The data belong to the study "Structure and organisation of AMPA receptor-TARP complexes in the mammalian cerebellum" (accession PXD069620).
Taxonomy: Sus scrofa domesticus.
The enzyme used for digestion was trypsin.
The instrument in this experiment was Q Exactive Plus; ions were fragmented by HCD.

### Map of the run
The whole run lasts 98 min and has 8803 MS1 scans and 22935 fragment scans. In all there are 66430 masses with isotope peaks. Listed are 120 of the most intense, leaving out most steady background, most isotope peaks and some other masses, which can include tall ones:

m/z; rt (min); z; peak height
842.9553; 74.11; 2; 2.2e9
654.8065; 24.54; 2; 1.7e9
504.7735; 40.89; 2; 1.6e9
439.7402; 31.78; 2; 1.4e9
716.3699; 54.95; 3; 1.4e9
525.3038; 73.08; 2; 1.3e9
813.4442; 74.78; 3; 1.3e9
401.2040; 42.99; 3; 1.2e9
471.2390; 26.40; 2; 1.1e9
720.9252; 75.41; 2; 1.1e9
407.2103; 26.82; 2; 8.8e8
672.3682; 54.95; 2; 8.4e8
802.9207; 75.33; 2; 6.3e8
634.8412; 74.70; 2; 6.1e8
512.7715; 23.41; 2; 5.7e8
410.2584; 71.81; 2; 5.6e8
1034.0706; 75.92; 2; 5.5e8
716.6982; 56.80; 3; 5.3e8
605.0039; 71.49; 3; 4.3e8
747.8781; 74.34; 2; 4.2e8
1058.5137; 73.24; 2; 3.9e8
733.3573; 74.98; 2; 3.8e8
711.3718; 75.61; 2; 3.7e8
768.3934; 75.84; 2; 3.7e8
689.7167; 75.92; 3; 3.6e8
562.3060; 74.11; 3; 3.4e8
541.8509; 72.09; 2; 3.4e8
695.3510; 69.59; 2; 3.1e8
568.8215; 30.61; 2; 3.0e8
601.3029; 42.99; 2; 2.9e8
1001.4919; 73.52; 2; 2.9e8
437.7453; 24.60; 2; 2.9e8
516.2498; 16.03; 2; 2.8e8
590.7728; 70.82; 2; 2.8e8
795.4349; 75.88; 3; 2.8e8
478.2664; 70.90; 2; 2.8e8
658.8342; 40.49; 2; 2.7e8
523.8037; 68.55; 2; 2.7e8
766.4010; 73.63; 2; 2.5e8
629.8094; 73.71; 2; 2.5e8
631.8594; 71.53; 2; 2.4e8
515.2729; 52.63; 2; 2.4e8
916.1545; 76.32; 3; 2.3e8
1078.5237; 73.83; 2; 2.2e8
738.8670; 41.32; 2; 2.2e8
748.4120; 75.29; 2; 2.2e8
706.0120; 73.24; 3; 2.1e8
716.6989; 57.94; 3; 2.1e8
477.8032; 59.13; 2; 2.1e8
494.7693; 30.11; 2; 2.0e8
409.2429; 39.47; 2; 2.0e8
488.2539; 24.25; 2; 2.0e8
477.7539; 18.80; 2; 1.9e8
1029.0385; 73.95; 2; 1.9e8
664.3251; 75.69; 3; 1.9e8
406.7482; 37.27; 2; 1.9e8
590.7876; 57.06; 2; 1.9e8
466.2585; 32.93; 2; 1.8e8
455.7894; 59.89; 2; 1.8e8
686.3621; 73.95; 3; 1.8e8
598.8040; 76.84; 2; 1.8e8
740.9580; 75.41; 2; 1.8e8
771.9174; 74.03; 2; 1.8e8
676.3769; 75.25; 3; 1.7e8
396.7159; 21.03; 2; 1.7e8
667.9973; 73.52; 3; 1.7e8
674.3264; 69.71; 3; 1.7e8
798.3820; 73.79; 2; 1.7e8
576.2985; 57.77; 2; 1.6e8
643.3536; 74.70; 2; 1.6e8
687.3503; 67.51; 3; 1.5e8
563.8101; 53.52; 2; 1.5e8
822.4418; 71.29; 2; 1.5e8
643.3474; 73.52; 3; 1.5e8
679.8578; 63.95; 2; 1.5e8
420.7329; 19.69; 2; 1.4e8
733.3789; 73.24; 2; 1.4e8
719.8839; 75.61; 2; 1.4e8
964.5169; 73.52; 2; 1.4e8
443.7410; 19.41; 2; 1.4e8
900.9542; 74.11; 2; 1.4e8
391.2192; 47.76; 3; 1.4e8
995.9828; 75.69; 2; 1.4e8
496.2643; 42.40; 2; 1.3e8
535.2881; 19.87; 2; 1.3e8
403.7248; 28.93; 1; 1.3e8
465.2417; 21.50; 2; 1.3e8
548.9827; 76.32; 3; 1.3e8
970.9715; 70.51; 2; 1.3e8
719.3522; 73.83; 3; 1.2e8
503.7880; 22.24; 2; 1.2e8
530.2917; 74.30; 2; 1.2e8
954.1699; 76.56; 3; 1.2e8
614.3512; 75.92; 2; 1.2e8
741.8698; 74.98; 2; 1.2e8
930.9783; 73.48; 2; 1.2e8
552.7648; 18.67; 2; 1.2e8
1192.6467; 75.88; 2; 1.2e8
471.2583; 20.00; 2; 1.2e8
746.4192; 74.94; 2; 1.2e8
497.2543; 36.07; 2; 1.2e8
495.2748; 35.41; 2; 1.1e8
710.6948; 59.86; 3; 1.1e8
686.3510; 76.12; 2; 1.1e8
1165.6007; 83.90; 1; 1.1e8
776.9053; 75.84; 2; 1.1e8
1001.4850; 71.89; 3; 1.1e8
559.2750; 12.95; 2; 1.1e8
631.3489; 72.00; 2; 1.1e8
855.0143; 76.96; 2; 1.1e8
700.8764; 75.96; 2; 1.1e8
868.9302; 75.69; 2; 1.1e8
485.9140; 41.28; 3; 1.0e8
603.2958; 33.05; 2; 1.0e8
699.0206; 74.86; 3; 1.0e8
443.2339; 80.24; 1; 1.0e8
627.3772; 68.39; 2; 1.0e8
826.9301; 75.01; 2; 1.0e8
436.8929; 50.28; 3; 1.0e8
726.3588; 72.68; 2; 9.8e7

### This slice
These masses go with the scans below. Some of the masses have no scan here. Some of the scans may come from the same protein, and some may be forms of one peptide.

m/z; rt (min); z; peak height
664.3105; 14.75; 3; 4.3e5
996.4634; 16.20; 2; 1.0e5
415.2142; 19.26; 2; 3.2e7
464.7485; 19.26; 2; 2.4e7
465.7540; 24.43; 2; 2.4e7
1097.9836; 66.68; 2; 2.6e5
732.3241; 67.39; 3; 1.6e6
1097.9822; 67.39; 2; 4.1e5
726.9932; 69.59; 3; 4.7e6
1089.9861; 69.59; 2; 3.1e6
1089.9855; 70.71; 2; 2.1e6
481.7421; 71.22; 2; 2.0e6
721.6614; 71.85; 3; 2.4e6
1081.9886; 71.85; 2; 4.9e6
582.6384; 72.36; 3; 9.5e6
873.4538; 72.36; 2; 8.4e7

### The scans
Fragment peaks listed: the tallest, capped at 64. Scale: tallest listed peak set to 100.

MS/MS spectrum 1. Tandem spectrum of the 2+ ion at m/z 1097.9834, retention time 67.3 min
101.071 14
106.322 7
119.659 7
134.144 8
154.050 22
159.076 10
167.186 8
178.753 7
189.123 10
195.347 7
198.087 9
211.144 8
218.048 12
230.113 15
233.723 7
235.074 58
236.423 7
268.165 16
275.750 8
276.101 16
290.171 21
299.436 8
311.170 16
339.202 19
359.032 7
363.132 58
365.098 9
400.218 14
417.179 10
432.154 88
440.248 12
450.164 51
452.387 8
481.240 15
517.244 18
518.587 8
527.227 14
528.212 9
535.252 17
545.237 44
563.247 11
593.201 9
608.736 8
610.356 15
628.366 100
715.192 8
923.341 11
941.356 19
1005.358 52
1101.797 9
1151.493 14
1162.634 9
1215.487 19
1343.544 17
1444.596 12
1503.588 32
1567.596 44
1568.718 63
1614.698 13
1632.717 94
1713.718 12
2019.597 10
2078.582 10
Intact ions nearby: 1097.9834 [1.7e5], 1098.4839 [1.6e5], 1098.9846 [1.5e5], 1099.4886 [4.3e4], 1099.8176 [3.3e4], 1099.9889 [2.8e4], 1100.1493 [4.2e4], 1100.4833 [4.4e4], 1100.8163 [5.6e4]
Interpreted peaks: y(2) (189.123), y(3) (290.171), y(7) (628.366), y(16) (1632.717), b(2) (235.074), b(3) (363.132), b(4) (450.164), b(5) (563.247), b(14) (1567.596), y(5)-H2O (400.218), y(7)-H2O (610.356), y(16)-CH4SO (1568.718), y(16)-H2O (1614.698), b(4)-H2O (432.154), b(5)-H2O (545.237), a(5) (535.252), TG internal (159.076), IP internal (211.144), GAT internal (230.113), PLG internal (268.165), M(ox)Q internal (276.101), PLGA internal (339.202), PLGAT internal (440.248), immonium Q (101.071)
Best hit: SM(ox)QSIPC(cam)M(ox)SHSTGMPLGATGL - more likely than not; SM(ox)QSIPC(cam)MSHSTGM(ox)PLGATGL - less likely
Protein: Glutamate receptor (GRIA1, A0A8D1UTC3)

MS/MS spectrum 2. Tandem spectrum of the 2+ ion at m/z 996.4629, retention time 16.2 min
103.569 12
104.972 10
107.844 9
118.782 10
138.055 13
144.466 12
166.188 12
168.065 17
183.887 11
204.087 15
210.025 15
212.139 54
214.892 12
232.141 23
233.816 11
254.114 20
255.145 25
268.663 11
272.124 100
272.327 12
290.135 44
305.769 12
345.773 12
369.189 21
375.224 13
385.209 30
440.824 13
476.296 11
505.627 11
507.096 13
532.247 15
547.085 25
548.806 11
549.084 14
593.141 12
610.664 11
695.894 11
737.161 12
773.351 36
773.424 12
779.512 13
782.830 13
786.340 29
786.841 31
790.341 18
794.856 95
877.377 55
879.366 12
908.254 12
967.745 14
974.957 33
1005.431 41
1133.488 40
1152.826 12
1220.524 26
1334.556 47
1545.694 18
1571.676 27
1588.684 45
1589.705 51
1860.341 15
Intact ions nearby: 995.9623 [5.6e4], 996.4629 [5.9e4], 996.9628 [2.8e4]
Interpreted peaks: y(2) (232.141), y(5) (532.247), y(9) (790.341), y(10) (877.377), y(12) (1005.431), y(14) (1133.488), y(15) (1220.524), y(18) (1588.684), y(18)++ (794.856), b(3) (290.135), y(18)-NH3 (1571.676), y(18)-NH3++ (786.340), b(3)-H2O (272.124), b(4)-H2O (385.209), PRN(deam) internal (369.189), y(18)-NH3++ isotope (786.841)
Best hit: TSTLPRN(deam)SGAGASGGGSGENGR as its M+1 isotope - highly likely
Protein: Glutamate receptor (GRIA1, A0A8D1UTC3)

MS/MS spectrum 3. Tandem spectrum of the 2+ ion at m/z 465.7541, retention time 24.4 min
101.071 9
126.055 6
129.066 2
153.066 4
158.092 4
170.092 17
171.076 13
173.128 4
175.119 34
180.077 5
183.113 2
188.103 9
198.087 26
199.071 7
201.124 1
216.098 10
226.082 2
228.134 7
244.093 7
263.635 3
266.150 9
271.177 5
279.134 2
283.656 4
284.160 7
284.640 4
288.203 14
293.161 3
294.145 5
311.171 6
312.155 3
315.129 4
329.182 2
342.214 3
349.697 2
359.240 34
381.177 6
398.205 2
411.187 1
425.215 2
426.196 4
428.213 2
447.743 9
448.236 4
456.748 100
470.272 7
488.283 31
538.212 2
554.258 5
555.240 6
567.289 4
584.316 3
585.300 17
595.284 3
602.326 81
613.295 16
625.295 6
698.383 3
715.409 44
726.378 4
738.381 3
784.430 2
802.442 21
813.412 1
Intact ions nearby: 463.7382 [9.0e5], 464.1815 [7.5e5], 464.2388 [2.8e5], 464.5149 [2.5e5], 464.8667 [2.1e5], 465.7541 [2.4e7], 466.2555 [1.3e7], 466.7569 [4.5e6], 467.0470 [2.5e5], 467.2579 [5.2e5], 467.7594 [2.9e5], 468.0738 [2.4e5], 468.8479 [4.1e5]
Interpreted peaks: y(1) (175.119), y(2) (288.203), y(3) (359.240), y(4) (488.283), y(5) (602.326), y(6) (715.409), y(7) (802.442), b(2) (216.098), b(3) (329.182), y(1)-NH3 (158.092), y(2)-NH3 (271.177), y(3)-NH3 (342.214), y(4)-H2O (470.272), y(5)-H2O (584.316), y(5)-NH3 (585.300), y(6)-NH3 (698.383), y(6)-NH3++ (349.697), y(7)-H2O (784.430), b(2)-H2O (198.087), b(2)-NH3 (199.071), b(3)-H2O (311.171), b(3)-NH3 (312.155), b(4)-H2O (425.215), b(4)-NH3 (426.196), b(5)-H2O (554.258), b(5)-NH3 (555.240), b(6)-H2O (625.295), b(7)-H2O (738.381), a(1) (101.071), a(2) (188.103), prec-H2O++ (456.748), SI-CO internal (173.128), SI-H2O internal (183.113), SI internal (201.124), NE-H2O internal (226.082), IN internal (228.134), NE internal (244.093), NEA internal (315.129), INEA internal (428.213)
Best hit: QSINEAIR - almost certain
Protein: Glutamate receptor (GRIA1, A0A8D1UTC3)

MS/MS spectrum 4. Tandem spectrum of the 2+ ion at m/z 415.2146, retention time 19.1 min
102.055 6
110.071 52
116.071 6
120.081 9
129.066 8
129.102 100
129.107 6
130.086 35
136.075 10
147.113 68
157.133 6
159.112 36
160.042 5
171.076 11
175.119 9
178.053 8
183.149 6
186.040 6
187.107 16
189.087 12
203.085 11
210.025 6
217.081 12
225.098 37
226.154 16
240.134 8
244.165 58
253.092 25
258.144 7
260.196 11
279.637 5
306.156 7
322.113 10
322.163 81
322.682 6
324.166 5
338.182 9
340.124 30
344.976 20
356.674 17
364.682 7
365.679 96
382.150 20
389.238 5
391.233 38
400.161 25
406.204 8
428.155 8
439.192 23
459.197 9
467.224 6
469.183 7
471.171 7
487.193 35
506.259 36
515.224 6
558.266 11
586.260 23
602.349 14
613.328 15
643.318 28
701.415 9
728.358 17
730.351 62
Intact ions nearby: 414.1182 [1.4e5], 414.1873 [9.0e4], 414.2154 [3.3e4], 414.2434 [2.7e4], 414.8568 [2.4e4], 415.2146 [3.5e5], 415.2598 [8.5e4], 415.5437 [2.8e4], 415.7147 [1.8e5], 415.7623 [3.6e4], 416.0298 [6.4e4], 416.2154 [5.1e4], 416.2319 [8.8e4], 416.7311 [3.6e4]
Interpreted peaks: y(1) (147.113), y(2) (244.165), y(3) (391.233), y(4) (506.259), y(5) (643.318), y(5)++ (322.163), y(6) (730.351), y(6)++ (365.679), b(2) (187.107), b(3) (324.166), b(4) (439.192), b(5) (586.260), y(1)-H2O (129.102), y(1)-NH3 (130.086), y(2)-H2O (226.154), y(6)-H2O++ (356.674), b(3)-H2O (306.156), a(2) (159.112), a(5) (558.266), prec-H2O++ (406.204), SH internal (225.098), HD internal (253.092), SHD-H2O internal (322.113), SHD internal (340.124), HDF internal (400.161), SHDF internal (487.193), immonium H (110.071), immonium F (120.081)
Best hit: VSHDFPK - almost certain
Protein: Glutamate receptor (GRIA1, A0A8D1UTC3)

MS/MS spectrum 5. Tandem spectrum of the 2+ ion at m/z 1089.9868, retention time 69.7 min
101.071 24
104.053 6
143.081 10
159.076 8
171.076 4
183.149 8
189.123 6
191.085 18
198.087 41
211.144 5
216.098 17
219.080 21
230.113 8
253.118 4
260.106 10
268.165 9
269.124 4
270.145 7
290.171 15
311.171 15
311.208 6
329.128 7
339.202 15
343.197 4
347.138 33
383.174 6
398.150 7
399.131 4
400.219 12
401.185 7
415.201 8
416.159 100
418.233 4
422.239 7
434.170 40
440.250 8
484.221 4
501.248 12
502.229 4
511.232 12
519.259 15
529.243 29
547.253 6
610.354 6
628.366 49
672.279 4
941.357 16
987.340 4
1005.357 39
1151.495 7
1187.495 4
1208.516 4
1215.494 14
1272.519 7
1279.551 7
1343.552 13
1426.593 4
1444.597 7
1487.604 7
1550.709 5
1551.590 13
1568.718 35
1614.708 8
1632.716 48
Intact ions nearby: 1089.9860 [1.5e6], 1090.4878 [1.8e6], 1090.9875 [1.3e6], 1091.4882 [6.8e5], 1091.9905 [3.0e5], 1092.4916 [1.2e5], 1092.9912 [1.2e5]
Interpreted peaks: y(2) (189.123), y(3) (290.171), y(5) (418.233), y(7) (628.366), y(16) (1632.716), b(2) (219.080), b(3) (347.138), b(4) (434.170), b(5) (547.253), y(4)-H2O (343.197), y(5)-H2O (400.219), y(7)-H2O (610.354), y(16)-CH4SO (1568.718), y(16)-H2O (1614.708), b(3)-H2O (329.128), b(4)-H2O (416.159), b(5)-H2O (529.243), b(14)-CH4SO (1487.604), a(2) (191.085), a(5) (519.259), TG internal (159.076), IP-CO internal (183.149), QS-H2O internal (198.087), IP internal (211.144), QS internal (216.098), GAT internal (230.113), MQ internal (260.106), PLG internal (268.165), PLGA internal (339.202), PLGAT internal (440.250), immonium Q (101.071), immonium M (104.053)
Best hit: SMQSIPC(cam)M(ox)SHSTGMPLGATGL - more likely than not; SMQSIPC(cam)MSHSTGM(ox)PLGATGL - less likely
Protein: Glutamate receptor (GRIA1, A0A8D1UTC3)

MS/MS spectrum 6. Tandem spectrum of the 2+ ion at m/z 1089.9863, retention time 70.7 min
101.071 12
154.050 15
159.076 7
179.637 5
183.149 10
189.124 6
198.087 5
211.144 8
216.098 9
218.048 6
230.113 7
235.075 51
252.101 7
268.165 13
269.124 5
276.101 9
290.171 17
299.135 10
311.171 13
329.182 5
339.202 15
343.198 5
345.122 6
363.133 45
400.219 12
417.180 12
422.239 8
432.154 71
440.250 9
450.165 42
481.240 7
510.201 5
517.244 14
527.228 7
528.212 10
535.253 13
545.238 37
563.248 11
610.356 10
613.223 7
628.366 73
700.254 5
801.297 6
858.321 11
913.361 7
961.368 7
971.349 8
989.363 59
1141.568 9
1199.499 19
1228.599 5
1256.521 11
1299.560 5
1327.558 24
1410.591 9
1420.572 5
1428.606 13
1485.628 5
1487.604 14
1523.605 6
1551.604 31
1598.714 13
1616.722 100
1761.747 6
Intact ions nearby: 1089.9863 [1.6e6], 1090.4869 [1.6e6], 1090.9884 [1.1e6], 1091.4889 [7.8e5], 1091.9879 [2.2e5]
Interpreted peaks: y(2) (189.124), y(3) (290.171), y(7) (628.366), y(12) (1141.568), y(13) (1228.599), y(16) (1616.722), b(2) (235.075), b(3) (363.133), b(4) (450.165), b(5) (563.248), b(13) (1420.572), b(14) (1551.604), b(16) (1761.747), y(4)-H2O (343.198), y(5)-H2O (400.219), y(7)-H2O (610.356), y(16)-H2O (1598.714), b(3)-CH4SO (299.135), b(3)-H2O (345.122), b(4)-H2O (432.154), b(5)-H2O (545.238), b(14)-CH4SO (1487.604), a(5) (535.253), a(14) (1523.605), TG internal (159.076), IP-CO internal (183.149), QS-H2O internal (198.087), IP internal (211.144), QS internal (216.098), GAT internal (230.113), PLG internal (268.165), M(ox)Q internal (276.101), QSI-H2O internal (311.171), QSI internal (329.182), PLGA internal (339.202), PLGAT internal (440.250), PC(cam)MSH internal (613.223), PC(cam)MSHS internal (700.254), immonium Q (101.071)
Best hit: SM(ox)QSIPC(cam)MSHSTGMPLGATGL - almost certain
Protein: Glutamate receptor (GRIA1, A0A8D1UTC3)

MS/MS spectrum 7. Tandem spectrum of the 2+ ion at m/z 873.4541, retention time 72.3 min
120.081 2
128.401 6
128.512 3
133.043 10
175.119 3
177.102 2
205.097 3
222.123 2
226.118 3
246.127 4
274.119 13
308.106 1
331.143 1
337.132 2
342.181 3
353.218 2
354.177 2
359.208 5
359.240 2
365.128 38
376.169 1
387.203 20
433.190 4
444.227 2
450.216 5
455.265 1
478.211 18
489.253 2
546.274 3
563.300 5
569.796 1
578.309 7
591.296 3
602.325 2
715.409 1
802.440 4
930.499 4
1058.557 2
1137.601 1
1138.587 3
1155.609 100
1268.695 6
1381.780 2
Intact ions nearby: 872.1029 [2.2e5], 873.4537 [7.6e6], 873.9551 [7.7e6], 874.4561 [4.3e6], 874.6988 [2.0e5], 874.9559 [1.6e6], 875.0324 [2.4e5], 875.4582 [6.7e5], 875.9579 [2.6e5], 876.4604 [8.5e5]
Relative to scan 3, this peptide measures about 815.40 Da heavier. Shared peaks include that scan's y(1), y(3), y(5), y(6) and y(7).
Interpreted peaks: y(1) (175.119), y(3) (359.240), y(5) (602.325), y(6) (715.409), y(7) (802.440), y(8) (930.499), y(9) (1058.557), y(10) (1155.609), y(10)++ (578.309), y(11) (1268.695), y(12) (1381.780), b(2) (205.097), b(3) (365.128), b(4) (478.211), b(5) (591.296), y(10)-H2O (1137.601), y(10)-NH3 (1138.587), y(10)-NH3++ (569.796), a(2) (177.102), a(3) (337.132), a(4) (450.216), a(5) (563.300), PQ internal (226.118), C(cam)L-CO internal (246.127), C(cam)L internal (274.119), FC(cam) internal (308.106), PQQ internal (354.177), C(cam)LI internal (387.203), immonium F (120.081), immonium C(cam) (133.043)
Best hit: GFC(cam)LIPQQSINEAIR - almost certain
Protein: Glutamate receptor (GRIA1, A0A8D1UTC3)

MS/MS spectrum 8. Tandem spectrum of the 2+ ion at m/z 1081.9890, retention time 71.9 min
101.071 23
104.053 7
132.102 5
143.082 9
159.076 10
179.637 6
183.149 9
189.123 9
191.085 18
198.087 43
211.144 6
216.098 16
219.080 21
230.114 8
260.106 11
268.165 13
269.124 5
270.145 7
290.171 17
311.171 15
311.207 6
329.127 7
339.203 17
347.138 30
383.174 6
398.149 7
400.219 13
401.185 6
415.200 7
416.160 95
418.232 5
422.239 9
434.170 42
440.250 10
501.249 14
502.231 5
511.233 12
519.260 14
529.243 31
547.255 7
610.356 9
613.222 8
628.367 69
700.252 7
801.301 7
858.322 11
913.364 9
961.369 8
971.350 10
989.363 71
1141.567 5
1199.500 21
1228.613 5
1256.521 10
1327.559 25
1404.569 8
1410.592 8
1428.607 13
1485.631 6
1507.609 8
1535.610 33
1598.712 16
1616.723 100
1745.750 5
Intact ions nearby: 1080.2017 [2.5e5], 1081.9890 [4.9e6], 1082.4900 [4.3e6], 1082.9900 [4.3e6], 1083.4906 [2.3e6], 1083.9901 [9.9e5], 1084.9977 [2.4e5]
Relative to scan 6, the neutral mass is about 15.99 Da lighter. Shared peaks include scan 6's y(2), y(3), y(7), y(12) and y(16). Shifted by that mass: that scan's b(2) to 219.080, b(3) to 347.138, b(4) to 434.170, b(5) to 547.255, b(13) to 1404.569.
Interpreted peaks: y(1) (132.102), y(2) (189.123), y(3) (290.171), y(5) (418.232), y(7) (628.367), y(12) (1141.567), y(16) (1616.723), b(2) (219.080), b(3) (347.138), b(4) (434.170), b(5) (547.255), b(13) (1404.569), b(14) (1535.610), b(16) (1745.750), y(5)-H2O (400.219), y(7)-H2O (610.356), y(16)-H2O (1598.712), b(3)-H2O (329.127), b(4)-H2O (416.160), b(5)-H2O (529.243), a(2) (191.085), a(5) (519.260), a(14) (1507.609), TG internal (159.076), IP-CO internal (183.149), QS-H2O internal (198.087), IP internal (211.144), QS internal (216.098), GAT internal (230.114), MQ internal (260.106), PLG internal (268.165), PLGA internal (339.203), PLGAT internal (440.250), PC(cam)MSH internal (613.222), PC(cam)MSHS internal (700.252), immonium Q (101.071), immonium M (104.053)
Best hit: SMQSIPC(cam)MSHSTGMPLGATGL - almost certain
Protein: Glutamate receptor (GRIA1, A0A8D1UTC3)

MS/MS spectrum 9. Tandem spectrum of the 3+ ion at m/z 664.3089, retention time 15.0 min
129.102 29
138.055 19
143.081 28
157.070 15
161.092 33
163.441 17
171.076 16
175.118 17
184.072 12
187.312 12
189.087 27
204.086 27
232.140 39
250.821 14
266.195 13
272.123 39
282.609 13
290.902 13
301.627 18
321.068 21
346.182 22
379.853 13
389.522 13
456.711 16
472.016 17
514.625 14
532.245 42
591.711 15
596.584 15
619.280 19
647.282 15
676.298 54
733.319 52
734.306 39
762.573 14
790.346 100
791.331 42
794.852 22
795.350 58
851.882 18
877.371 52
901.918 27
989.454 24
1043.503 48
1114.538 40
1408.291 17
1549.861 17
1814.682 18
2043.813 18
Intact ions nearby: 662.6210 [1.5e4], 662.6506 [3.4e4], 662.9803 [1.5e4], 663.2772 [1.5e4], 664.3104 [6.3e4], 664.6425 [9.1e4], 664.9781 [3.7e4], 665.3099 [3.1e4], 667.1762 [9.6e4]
Interpreted peaks: y(1) (175.118), y(2) (232.140), y(3) (346.182), y(5) (532.245), y(6) (619.280), y(7) (676.298), y(8) (733.319), y(9) (790.346), y(10) (877.371), y(18)++ (794.852), y(20)++ (901.918), b(2) (189.087), b(11) (1043.503), b(12) (1114.538), y(6)-NH3++ (301.627), b(2)-H2O (171.076), b(3)-H2O (272.123), a(2) (161.092)
Best hit: TSTLPRN(deam)SGAGASGGGSGENGR - highly likely
Protein: Glutamate receptor (GRIA1, A0A8D1UTC3)

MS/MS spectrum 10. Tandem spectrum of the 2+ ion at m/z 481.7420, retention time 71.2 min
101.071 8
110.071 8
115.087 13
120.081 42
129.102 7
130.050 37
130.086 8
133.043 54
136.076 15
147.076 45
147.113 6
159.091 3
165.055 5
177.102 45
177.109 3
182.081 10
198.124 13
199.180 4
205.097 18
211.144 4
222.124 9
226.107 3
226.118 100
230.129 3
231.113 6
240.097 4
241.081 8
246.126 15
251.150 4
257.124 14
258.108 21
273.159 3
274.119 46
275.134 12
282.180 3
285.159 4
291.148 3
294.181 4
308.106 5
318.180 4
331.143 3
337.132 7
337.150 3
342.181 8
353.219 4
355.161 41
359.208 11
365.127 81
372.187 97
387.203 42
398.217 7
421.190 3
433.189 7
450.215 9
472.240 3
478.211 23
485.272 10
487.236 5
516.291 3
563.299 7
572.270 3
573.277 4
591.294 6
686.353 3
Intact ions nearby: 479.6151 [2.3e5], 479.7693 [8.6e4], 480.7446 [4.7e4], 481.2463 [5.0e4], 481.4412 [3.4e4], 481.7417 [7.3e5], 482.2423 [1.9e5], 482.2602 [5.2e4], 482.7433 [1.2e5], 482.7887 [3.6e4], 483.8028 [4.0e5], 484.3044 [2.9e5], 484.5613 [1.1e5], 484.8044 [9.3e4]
Compared with scan 7, the neutral mass is about 783.42 Da lighter. Shared peaks include scan 7's b(2), b(3), b(4) and b(5). Shifted by that mass: scan 7's y(8) to 147.076 (y(1) here), y(9) to 275.134 (y(2) here), y(10) to 372.187 (y(3) here), y(11) to 485.272 (y(4) here).
Interpreted peaks: y(1) (147.076), y(2) (275.134), y(3) (372.187), y(4) (485.272), b(2) (205.097), b(3) (365.127), b(4) (478.211), b(5) (591.294), y(1)-NH3 (130.050), y(2)-H2O (257.124), y(2)-NH3 (258.108), y(3)-NH3 (355.161), a(2) (177.102), a(3) (337.132), a(4) (450.215), a(5) (563.299), PQ-CO internal (198.124), IP internal (211.144), PQ internal (226.118), C(cam)L-CO internal (246.126), C(cam)L internal (274.119), FC(cam) internal (308.106), C(cam)LI internal (387.203), FC(cam)L internal (421.190), immonium Q (101.071), immonium F (120.081), immonium C(cam) (133.043)
Best hit: GFC(cam)LIPQQ - almost certain
Protein: Glutamate receptor (GRIA1, A0A8D1UTC3)

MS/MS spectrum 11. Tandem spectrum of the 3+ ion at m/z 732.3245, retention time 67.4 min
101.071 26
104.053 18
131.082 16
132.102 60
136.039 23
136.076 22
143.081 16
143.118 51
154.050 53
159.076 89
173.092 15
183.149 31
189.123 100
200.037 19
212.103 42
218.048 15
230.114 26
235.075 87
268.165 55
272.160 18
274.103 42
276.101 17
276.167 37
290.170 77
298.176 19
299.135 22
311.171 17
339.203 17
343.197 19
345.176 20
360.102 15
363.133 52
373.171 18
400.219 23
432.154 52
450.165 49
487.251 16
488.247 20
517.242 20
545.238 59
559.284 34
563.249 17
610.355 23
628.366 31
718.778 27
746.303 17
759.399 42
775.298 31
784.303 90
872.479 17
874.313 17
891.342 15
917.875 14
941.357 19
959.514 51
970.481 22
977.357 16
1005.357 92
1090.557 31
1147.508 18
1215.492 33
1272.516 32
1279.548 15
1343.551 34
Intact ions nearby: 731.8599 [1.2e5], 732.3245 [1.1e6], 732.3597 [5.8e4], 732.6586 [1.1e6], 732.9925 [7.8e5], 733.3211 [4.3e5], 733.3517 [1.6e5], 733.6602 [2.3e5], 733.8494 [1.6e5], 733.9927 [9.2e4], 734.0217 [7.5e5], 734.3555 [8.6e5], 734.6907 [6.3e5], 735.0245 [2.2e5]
Relative to scan 6, the neutral mass is about 15.99 Da heavier. Shared peaks include that scan's b(2), b(3), b(4), b(5), y(2), y(3) and y(7).
Interpreted peaks: y(1) (132.102), y(2) (189.123), y(3) (290.170), y(7) (628.366), y(8) (759.399), b(2) (235.075), b(3) (363.133), b(4) (450.165), b(5) (563.249), b(13)++ (718.778), b(14)++ (784.303), b(17)++ (917.875), y(3)-H2O (272.160), y(4)-H2O (343.197), y(5)-H2O (400.219), y(7)-H2O (610.355), b(3)-CH4SO (299.135), b(4)-H2O (432.154), b(5)-H2O (545.238), b(14)-H2O++ (775.298), TG-CO internal (131.082), TG internal (159.076), AT internal (173.092), GAT-H2O internal (212.103), GAT internal (230.114), PLG internal (268.165), M(ox)Q internal (276.101), SIP internal (298.176), PLGA internal (339.203), immonium Q (101.071), immonium M (104.053)
Best hit: SM(ox)QSIPC(cam)M(ox)SHSTGMPLGATGL - more likely than not; SM(ox)QSIPC(cam)MSHSTGM(ox)PLGATGL - less likely
Protein: Glutamate receptor (GRIA1, A0A8D1UTC3)

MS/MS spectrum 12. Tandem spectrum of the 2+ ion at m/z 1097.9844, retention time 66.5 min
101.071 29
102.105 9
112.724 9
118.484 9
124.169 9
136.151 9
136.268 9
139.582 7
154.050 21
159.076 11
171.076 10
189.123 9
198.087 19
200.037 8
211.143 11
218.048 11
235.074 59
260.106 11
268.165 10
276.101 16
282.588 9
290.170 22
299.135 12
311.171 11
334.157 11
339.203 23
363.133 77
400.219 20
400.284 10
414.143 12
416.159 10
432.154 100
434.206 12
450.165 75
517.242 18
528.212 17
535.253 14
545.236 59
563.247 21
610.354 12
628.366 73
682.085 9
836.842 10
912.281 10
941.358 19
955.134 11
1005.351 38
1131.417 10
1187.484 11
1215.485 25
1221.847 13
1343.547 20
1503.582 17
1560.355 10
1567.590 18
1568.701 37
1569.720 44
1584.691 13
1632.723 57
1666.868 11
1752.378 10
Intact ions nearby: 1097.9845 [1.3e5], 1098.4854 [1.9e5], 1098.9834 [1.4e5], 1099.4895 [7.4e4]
Compared with scan 6, this peptide measures about 16.00 Da heavier. Recurring here: scan 6's b(2), b(3), b(4), b(5), y(2), y(3) and y(7). Moved by the same mass: scan 6's b(14) to 1567.590, y(16) to 1632.723.
Interpreted peaks: y(2) (189.123), y(3) (290.170), y(7) (628.366), y(16) (1632.723), b(2) (235.074), b(3) (363.133), b(4) (450.165), b(5) (563.247), b(14) (1567.590), y(5)-H2O (400.219), y(7)-H2O (610.354), b(2)-CH4SO (171.076), b(3)-CH4SO (299.135), b(4)-H2O (432.154), b(5)-H2O (545.236), a(5) (535.253), TG internal (159.076), IP internal (211.143), PLG internal (268.165), M(ox)Q internal (276.101), PLGA internal (339.203), immonium Q (101.071)
Best hit: SM(ox)QSIPC(cam)M(ox)SHSTGMPLGATGL - more likely than not; SM(ox)QSIPC(cam)MSHSTGM(ox)PLGATGL - less likely
Protein: Glutamate receptor (GRIA1, A0A8D1UTC3)

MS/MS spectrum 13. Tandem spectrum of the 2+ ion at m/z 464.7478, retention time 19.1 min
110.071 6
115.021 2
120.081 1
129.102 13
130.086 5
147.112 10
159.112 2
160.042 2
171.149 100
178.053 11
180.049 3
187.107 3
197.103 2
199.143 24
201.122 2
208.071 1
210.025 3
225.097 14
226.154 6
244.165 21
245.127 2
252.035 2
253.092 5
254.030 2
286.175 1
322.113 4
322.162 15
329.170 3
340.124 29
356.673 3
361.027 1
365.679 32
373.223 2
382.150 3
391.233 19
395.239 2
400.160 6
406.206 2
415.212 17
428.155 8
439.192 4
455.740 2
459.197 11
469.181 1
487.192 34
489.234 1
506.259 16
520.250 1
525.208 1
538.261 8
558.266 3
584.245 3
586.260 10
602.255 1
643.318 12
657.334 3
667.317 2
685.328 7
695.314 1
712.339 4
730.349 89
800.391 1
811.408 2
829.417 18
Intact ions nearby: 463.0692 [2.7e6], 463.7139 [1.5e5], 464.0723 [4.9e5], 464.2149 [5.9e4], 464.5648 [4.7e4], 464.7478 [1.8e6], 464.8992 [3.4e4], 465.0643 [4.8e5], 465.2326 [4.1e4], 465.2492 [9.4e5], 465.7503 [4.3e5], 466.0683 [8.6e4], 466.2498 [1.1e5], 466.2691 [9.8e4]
Compared with scan 4, the neutral mass is about 99.07 Da heavier. The two peak together, so the shorter may have broken off the longer in the ion source. Shared peaks include that scan's y(1), y(2), y(3), y(4), y(5), y(5)++, y(6) and y(6)++. Shifted by that mass: that scan's b(2) to 286.175 (b(3) here), b(4) to 538.261 (b(5) here), b(5) to 685.328 (b(6) here).
Interpreted peaks: y(1) (147.112), y(2) (244.165), y(3) (391.233), y(4) (506.259), y(5) (643.318), y(5)++ (322.162), y(6) (730.349), y(6)++ (365.679), y(7) (829.417), y(7)++ (415.212), b(2) (199.143), b(3) (286.175), b(5) (538.261), b(6) (685.328), y(1)-H2O (129.102), y(1)-NH3 (130.086), y(2)-H2O (226.154), y(3)-H2O (373.223), y(4)-NH3 (489.234), y(6)-H2O (712.339), y(6)-H2O++ (356.673), y(7)-H2O (811.408), y(7)-H2O++ (406.206), b(5)-H2O (520.250), b(6)-H2O (667.317), a(2) (171.149), a(6) (657.334), prec-H2O++ (455.740), VS-CO internal (159.112), VS internal (187.107), SH-CO internal (197.103), SH internal (225.097), FP internal (245.127), HD internal (253.092), SHD-H2O internal (322.113), SHD internal (340.124), HDF internal (400.160), VSHD internal (439.192), SHDF internal (487.192), immonium H (110.071), immonium F (120.081)
Best hit: VVSHDFPK - almost certain
Protein: Glutamate receptor (GRIA1, A0A8D1UTC3)

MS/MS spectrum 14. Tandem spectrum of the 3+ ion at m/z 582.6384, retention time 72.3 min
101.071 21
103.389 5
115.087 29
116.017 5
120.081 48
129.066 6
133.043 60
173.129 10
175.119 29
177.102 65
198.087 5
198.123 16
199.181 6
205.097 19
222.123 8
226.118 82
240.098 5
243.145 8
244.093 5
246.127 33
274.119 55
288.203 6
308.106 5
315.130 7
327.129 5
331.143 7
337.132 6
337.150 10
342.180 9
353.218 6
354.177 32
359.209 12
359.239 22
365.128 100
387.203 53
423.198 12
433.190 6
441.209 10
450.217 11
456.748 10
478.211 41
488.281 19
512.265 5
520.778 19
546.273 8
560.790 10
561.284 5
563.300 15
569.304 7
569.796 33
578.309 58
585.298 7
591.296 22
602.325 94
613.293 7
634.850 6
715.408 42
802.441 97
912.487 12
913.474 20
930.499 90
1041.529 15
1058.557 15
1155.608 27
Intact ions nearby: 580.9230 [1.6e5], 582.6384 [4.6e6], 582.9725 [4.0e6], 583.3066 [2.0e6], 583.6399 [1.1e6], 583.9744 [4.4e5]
The same neutral mass as scan 7, at another charge and at about the same time. Shared peaks include that scan's y(3), y(5), y(6), y(7), y(8), y(9), y(10) and y(10)++.
Interpreted peaks: y(1) (175.119), y(2) (288.203), y(3) (359.239), y(4) (488.281), y(5) (602.325), y(6) (715.408), y(7) (802.441), y(8) (930.499), y(9) (1058.557), y(10) (1155.608), y(10)++ (578.309), y(11)++ (634.850), b(2) (205.097), b(3) (365.128), b(4) (478.211), b(5) (591.296), y(5)-NH3 (585.298), y(8)-H2O (912.487), y(8)-NH3 (913.474), y(8)-H2O++ (456.748), y(9)-NH3 (1041.529), y(9)-H2O++ (520.778), y(10)-H2O++ (569.304), y(10)-NH3++ (569.796), a(2) (177.102), a(3) (337.132), a(4) (450.217), a(5) (563.300), PQ-CO internal (198.123), PQ internal (226.118), NE internal (244.093), C(cam)L-CO internal (246.127), C(cam)L internal (274.119), FC(cam) internal (308.106), NEA internal (315.130), PQQ internal (354.177), C(cam)LI internal (387.203), PQQS internal (441.209), immonium Q (101.071), immonium F (120.081), immonium C(cam) (133.043)
Best hit: GFC(cam)LIPQQSINEAIR - almost certain
Protein: Glutamate receptor (GRIA1, A0A8D1UTC3)

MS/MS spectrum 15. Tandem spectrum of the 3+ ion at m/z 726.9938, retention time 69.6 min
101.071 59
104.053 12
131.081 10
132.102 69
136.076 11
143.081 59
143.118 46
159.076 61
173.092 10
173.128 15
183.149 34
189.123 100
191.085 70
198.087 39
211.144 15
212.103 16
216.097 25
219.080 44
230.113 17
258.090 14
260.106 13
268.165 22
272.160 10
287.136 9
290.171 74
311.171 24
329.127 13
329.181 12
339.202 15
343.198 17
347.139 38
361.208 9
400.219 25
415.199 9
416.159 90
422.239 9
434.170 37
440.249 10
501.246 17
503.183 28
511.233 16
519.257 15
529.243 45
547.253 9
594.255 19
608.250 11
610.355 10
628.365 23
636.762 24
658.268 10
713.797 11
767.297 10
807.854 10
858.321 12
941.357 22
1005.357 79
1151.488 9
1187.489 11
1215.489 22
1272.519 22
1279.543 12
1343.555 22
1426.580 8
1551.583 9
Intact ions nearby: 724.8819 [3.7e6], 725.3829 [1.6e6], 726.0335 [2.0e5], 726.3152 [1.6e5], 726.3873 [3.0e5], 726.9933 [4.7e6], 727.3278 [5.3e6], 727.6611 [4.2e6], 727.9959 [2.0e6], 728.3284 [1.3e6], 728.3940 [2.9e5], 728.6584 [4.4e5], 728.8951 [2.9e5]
Same neutral mass as scan 6, at another charge. A modification may sit on another residue here, which would move the fragments between the two sites. The peaks in common include that scan's y(2), y(3) and y(7).
Interpreted peaks: y(1) (132.102), y(2) (189.123), y(3) (290.171), y(4) (361.208), y(7) (628.365), b(2) (219.080), b(3) (347.139), b(4) (434.170), b(5) (547.253), y(3)-H2O (272.160), y(4)-H2O (343.198), y(5)-H2O (400.219), y(7)-H2O (610.355), y(16)-H2O++ (807.854), b(3)-H2O (329.127), b(4)-H2O (416.159), b(5)-H2O (529.243), b(14)-H2O++ (767.297), a(2) (191.085), a(5) (519.257), TG-CO internal (131.081), TG internal (159.076), AT internal (173.092), IP-CO internal (183.149), QS-H2O internal (198.087), IP internal (211.144), GAT-H2O internal (212.103), QS internal (216.097), GAT internal (230.113), PC(cam) internal (258.090), MQ internal (260.106), PLG internal (268.165), GATG internal (287.136), QSI-H2O internal (311.171), QSI internal (329.181), PLGA internal (339.202), PLGAT internal (440.249), immonium Q (101.071), immonium M (104.053)
Best hit: SMQSIPC(cam)M(ox)SHSTGMPLGATGL - about even; SMQSIPC(cam)MSHSTGM(ox)PLGATGL - less likely
Protein: Glutamate receptor (GRIA1, A0A8D1UTC3)

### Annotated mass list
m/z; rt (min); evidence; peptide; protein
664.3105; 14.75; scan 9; TSTLPRN(deam)SGAGASGGGSGENGR; GRIA1
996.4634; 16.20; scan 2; TSTLPRN(deam)SGAGASGGGSGENGR as its M+1 isotope; GRIA1
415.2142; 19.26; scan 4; VSHDFPK; GRIA1
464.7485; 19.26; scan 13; VVSHDFPK; GRIA1
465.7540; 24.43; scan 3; QSINEAIR; GRIA1
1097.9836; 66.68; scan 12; SM(ox)QSIPC(cam)M(ox)SHSTGMPLGATGL (site uncertain); GRIA1
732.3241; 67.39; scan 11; SM(ox)QSIPC(cam)M(ox)SHSTGMPLGATGL (site uncertain); GRIA1
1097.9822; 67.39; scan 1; SM(ox)QSIPC(cam)M(ox)SHSTGMPLGATGL (site uncertain); GRIA1
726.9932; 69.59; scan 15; SMQSIPC(cam)M(ox)SHSTGMPLGATGL (site uncertain); GRIA1
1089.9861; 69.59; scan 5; SMQSIPC(cam)M(ox)SHSTGMPLGATGL (site uncertain); GRIA1
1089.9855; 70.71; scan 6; SM(ox)QSIPC(cam)MSHSTGMPLGATGL; GRIA1
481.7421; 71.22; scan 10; GFC(cam)LIPQQ; GRIA1
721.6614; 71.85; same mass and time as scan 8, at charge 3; SMQSIPC(cam)MSHSTGMPLGATGL; GRIA1
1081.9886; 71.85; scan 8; SMQSIPC(cam)MSHSTGMPLGATGL; GRIA1
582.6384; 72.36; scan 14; GFC(cam)LIPQQSINEAIR; GRIA1
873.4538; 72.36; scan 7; GFC(cam)LIPQQSINEAIR; GRIA1

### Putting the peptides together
- Scans 1, 2, 3, 4, 5, 6, 7, 8, 9, 10, 11, 12, 13, 14 and 15: 7 peptides of Glutamate receptor (GRIA1, A0A8D1UTC3). These scans cover residues 841-906 of its 906 residues.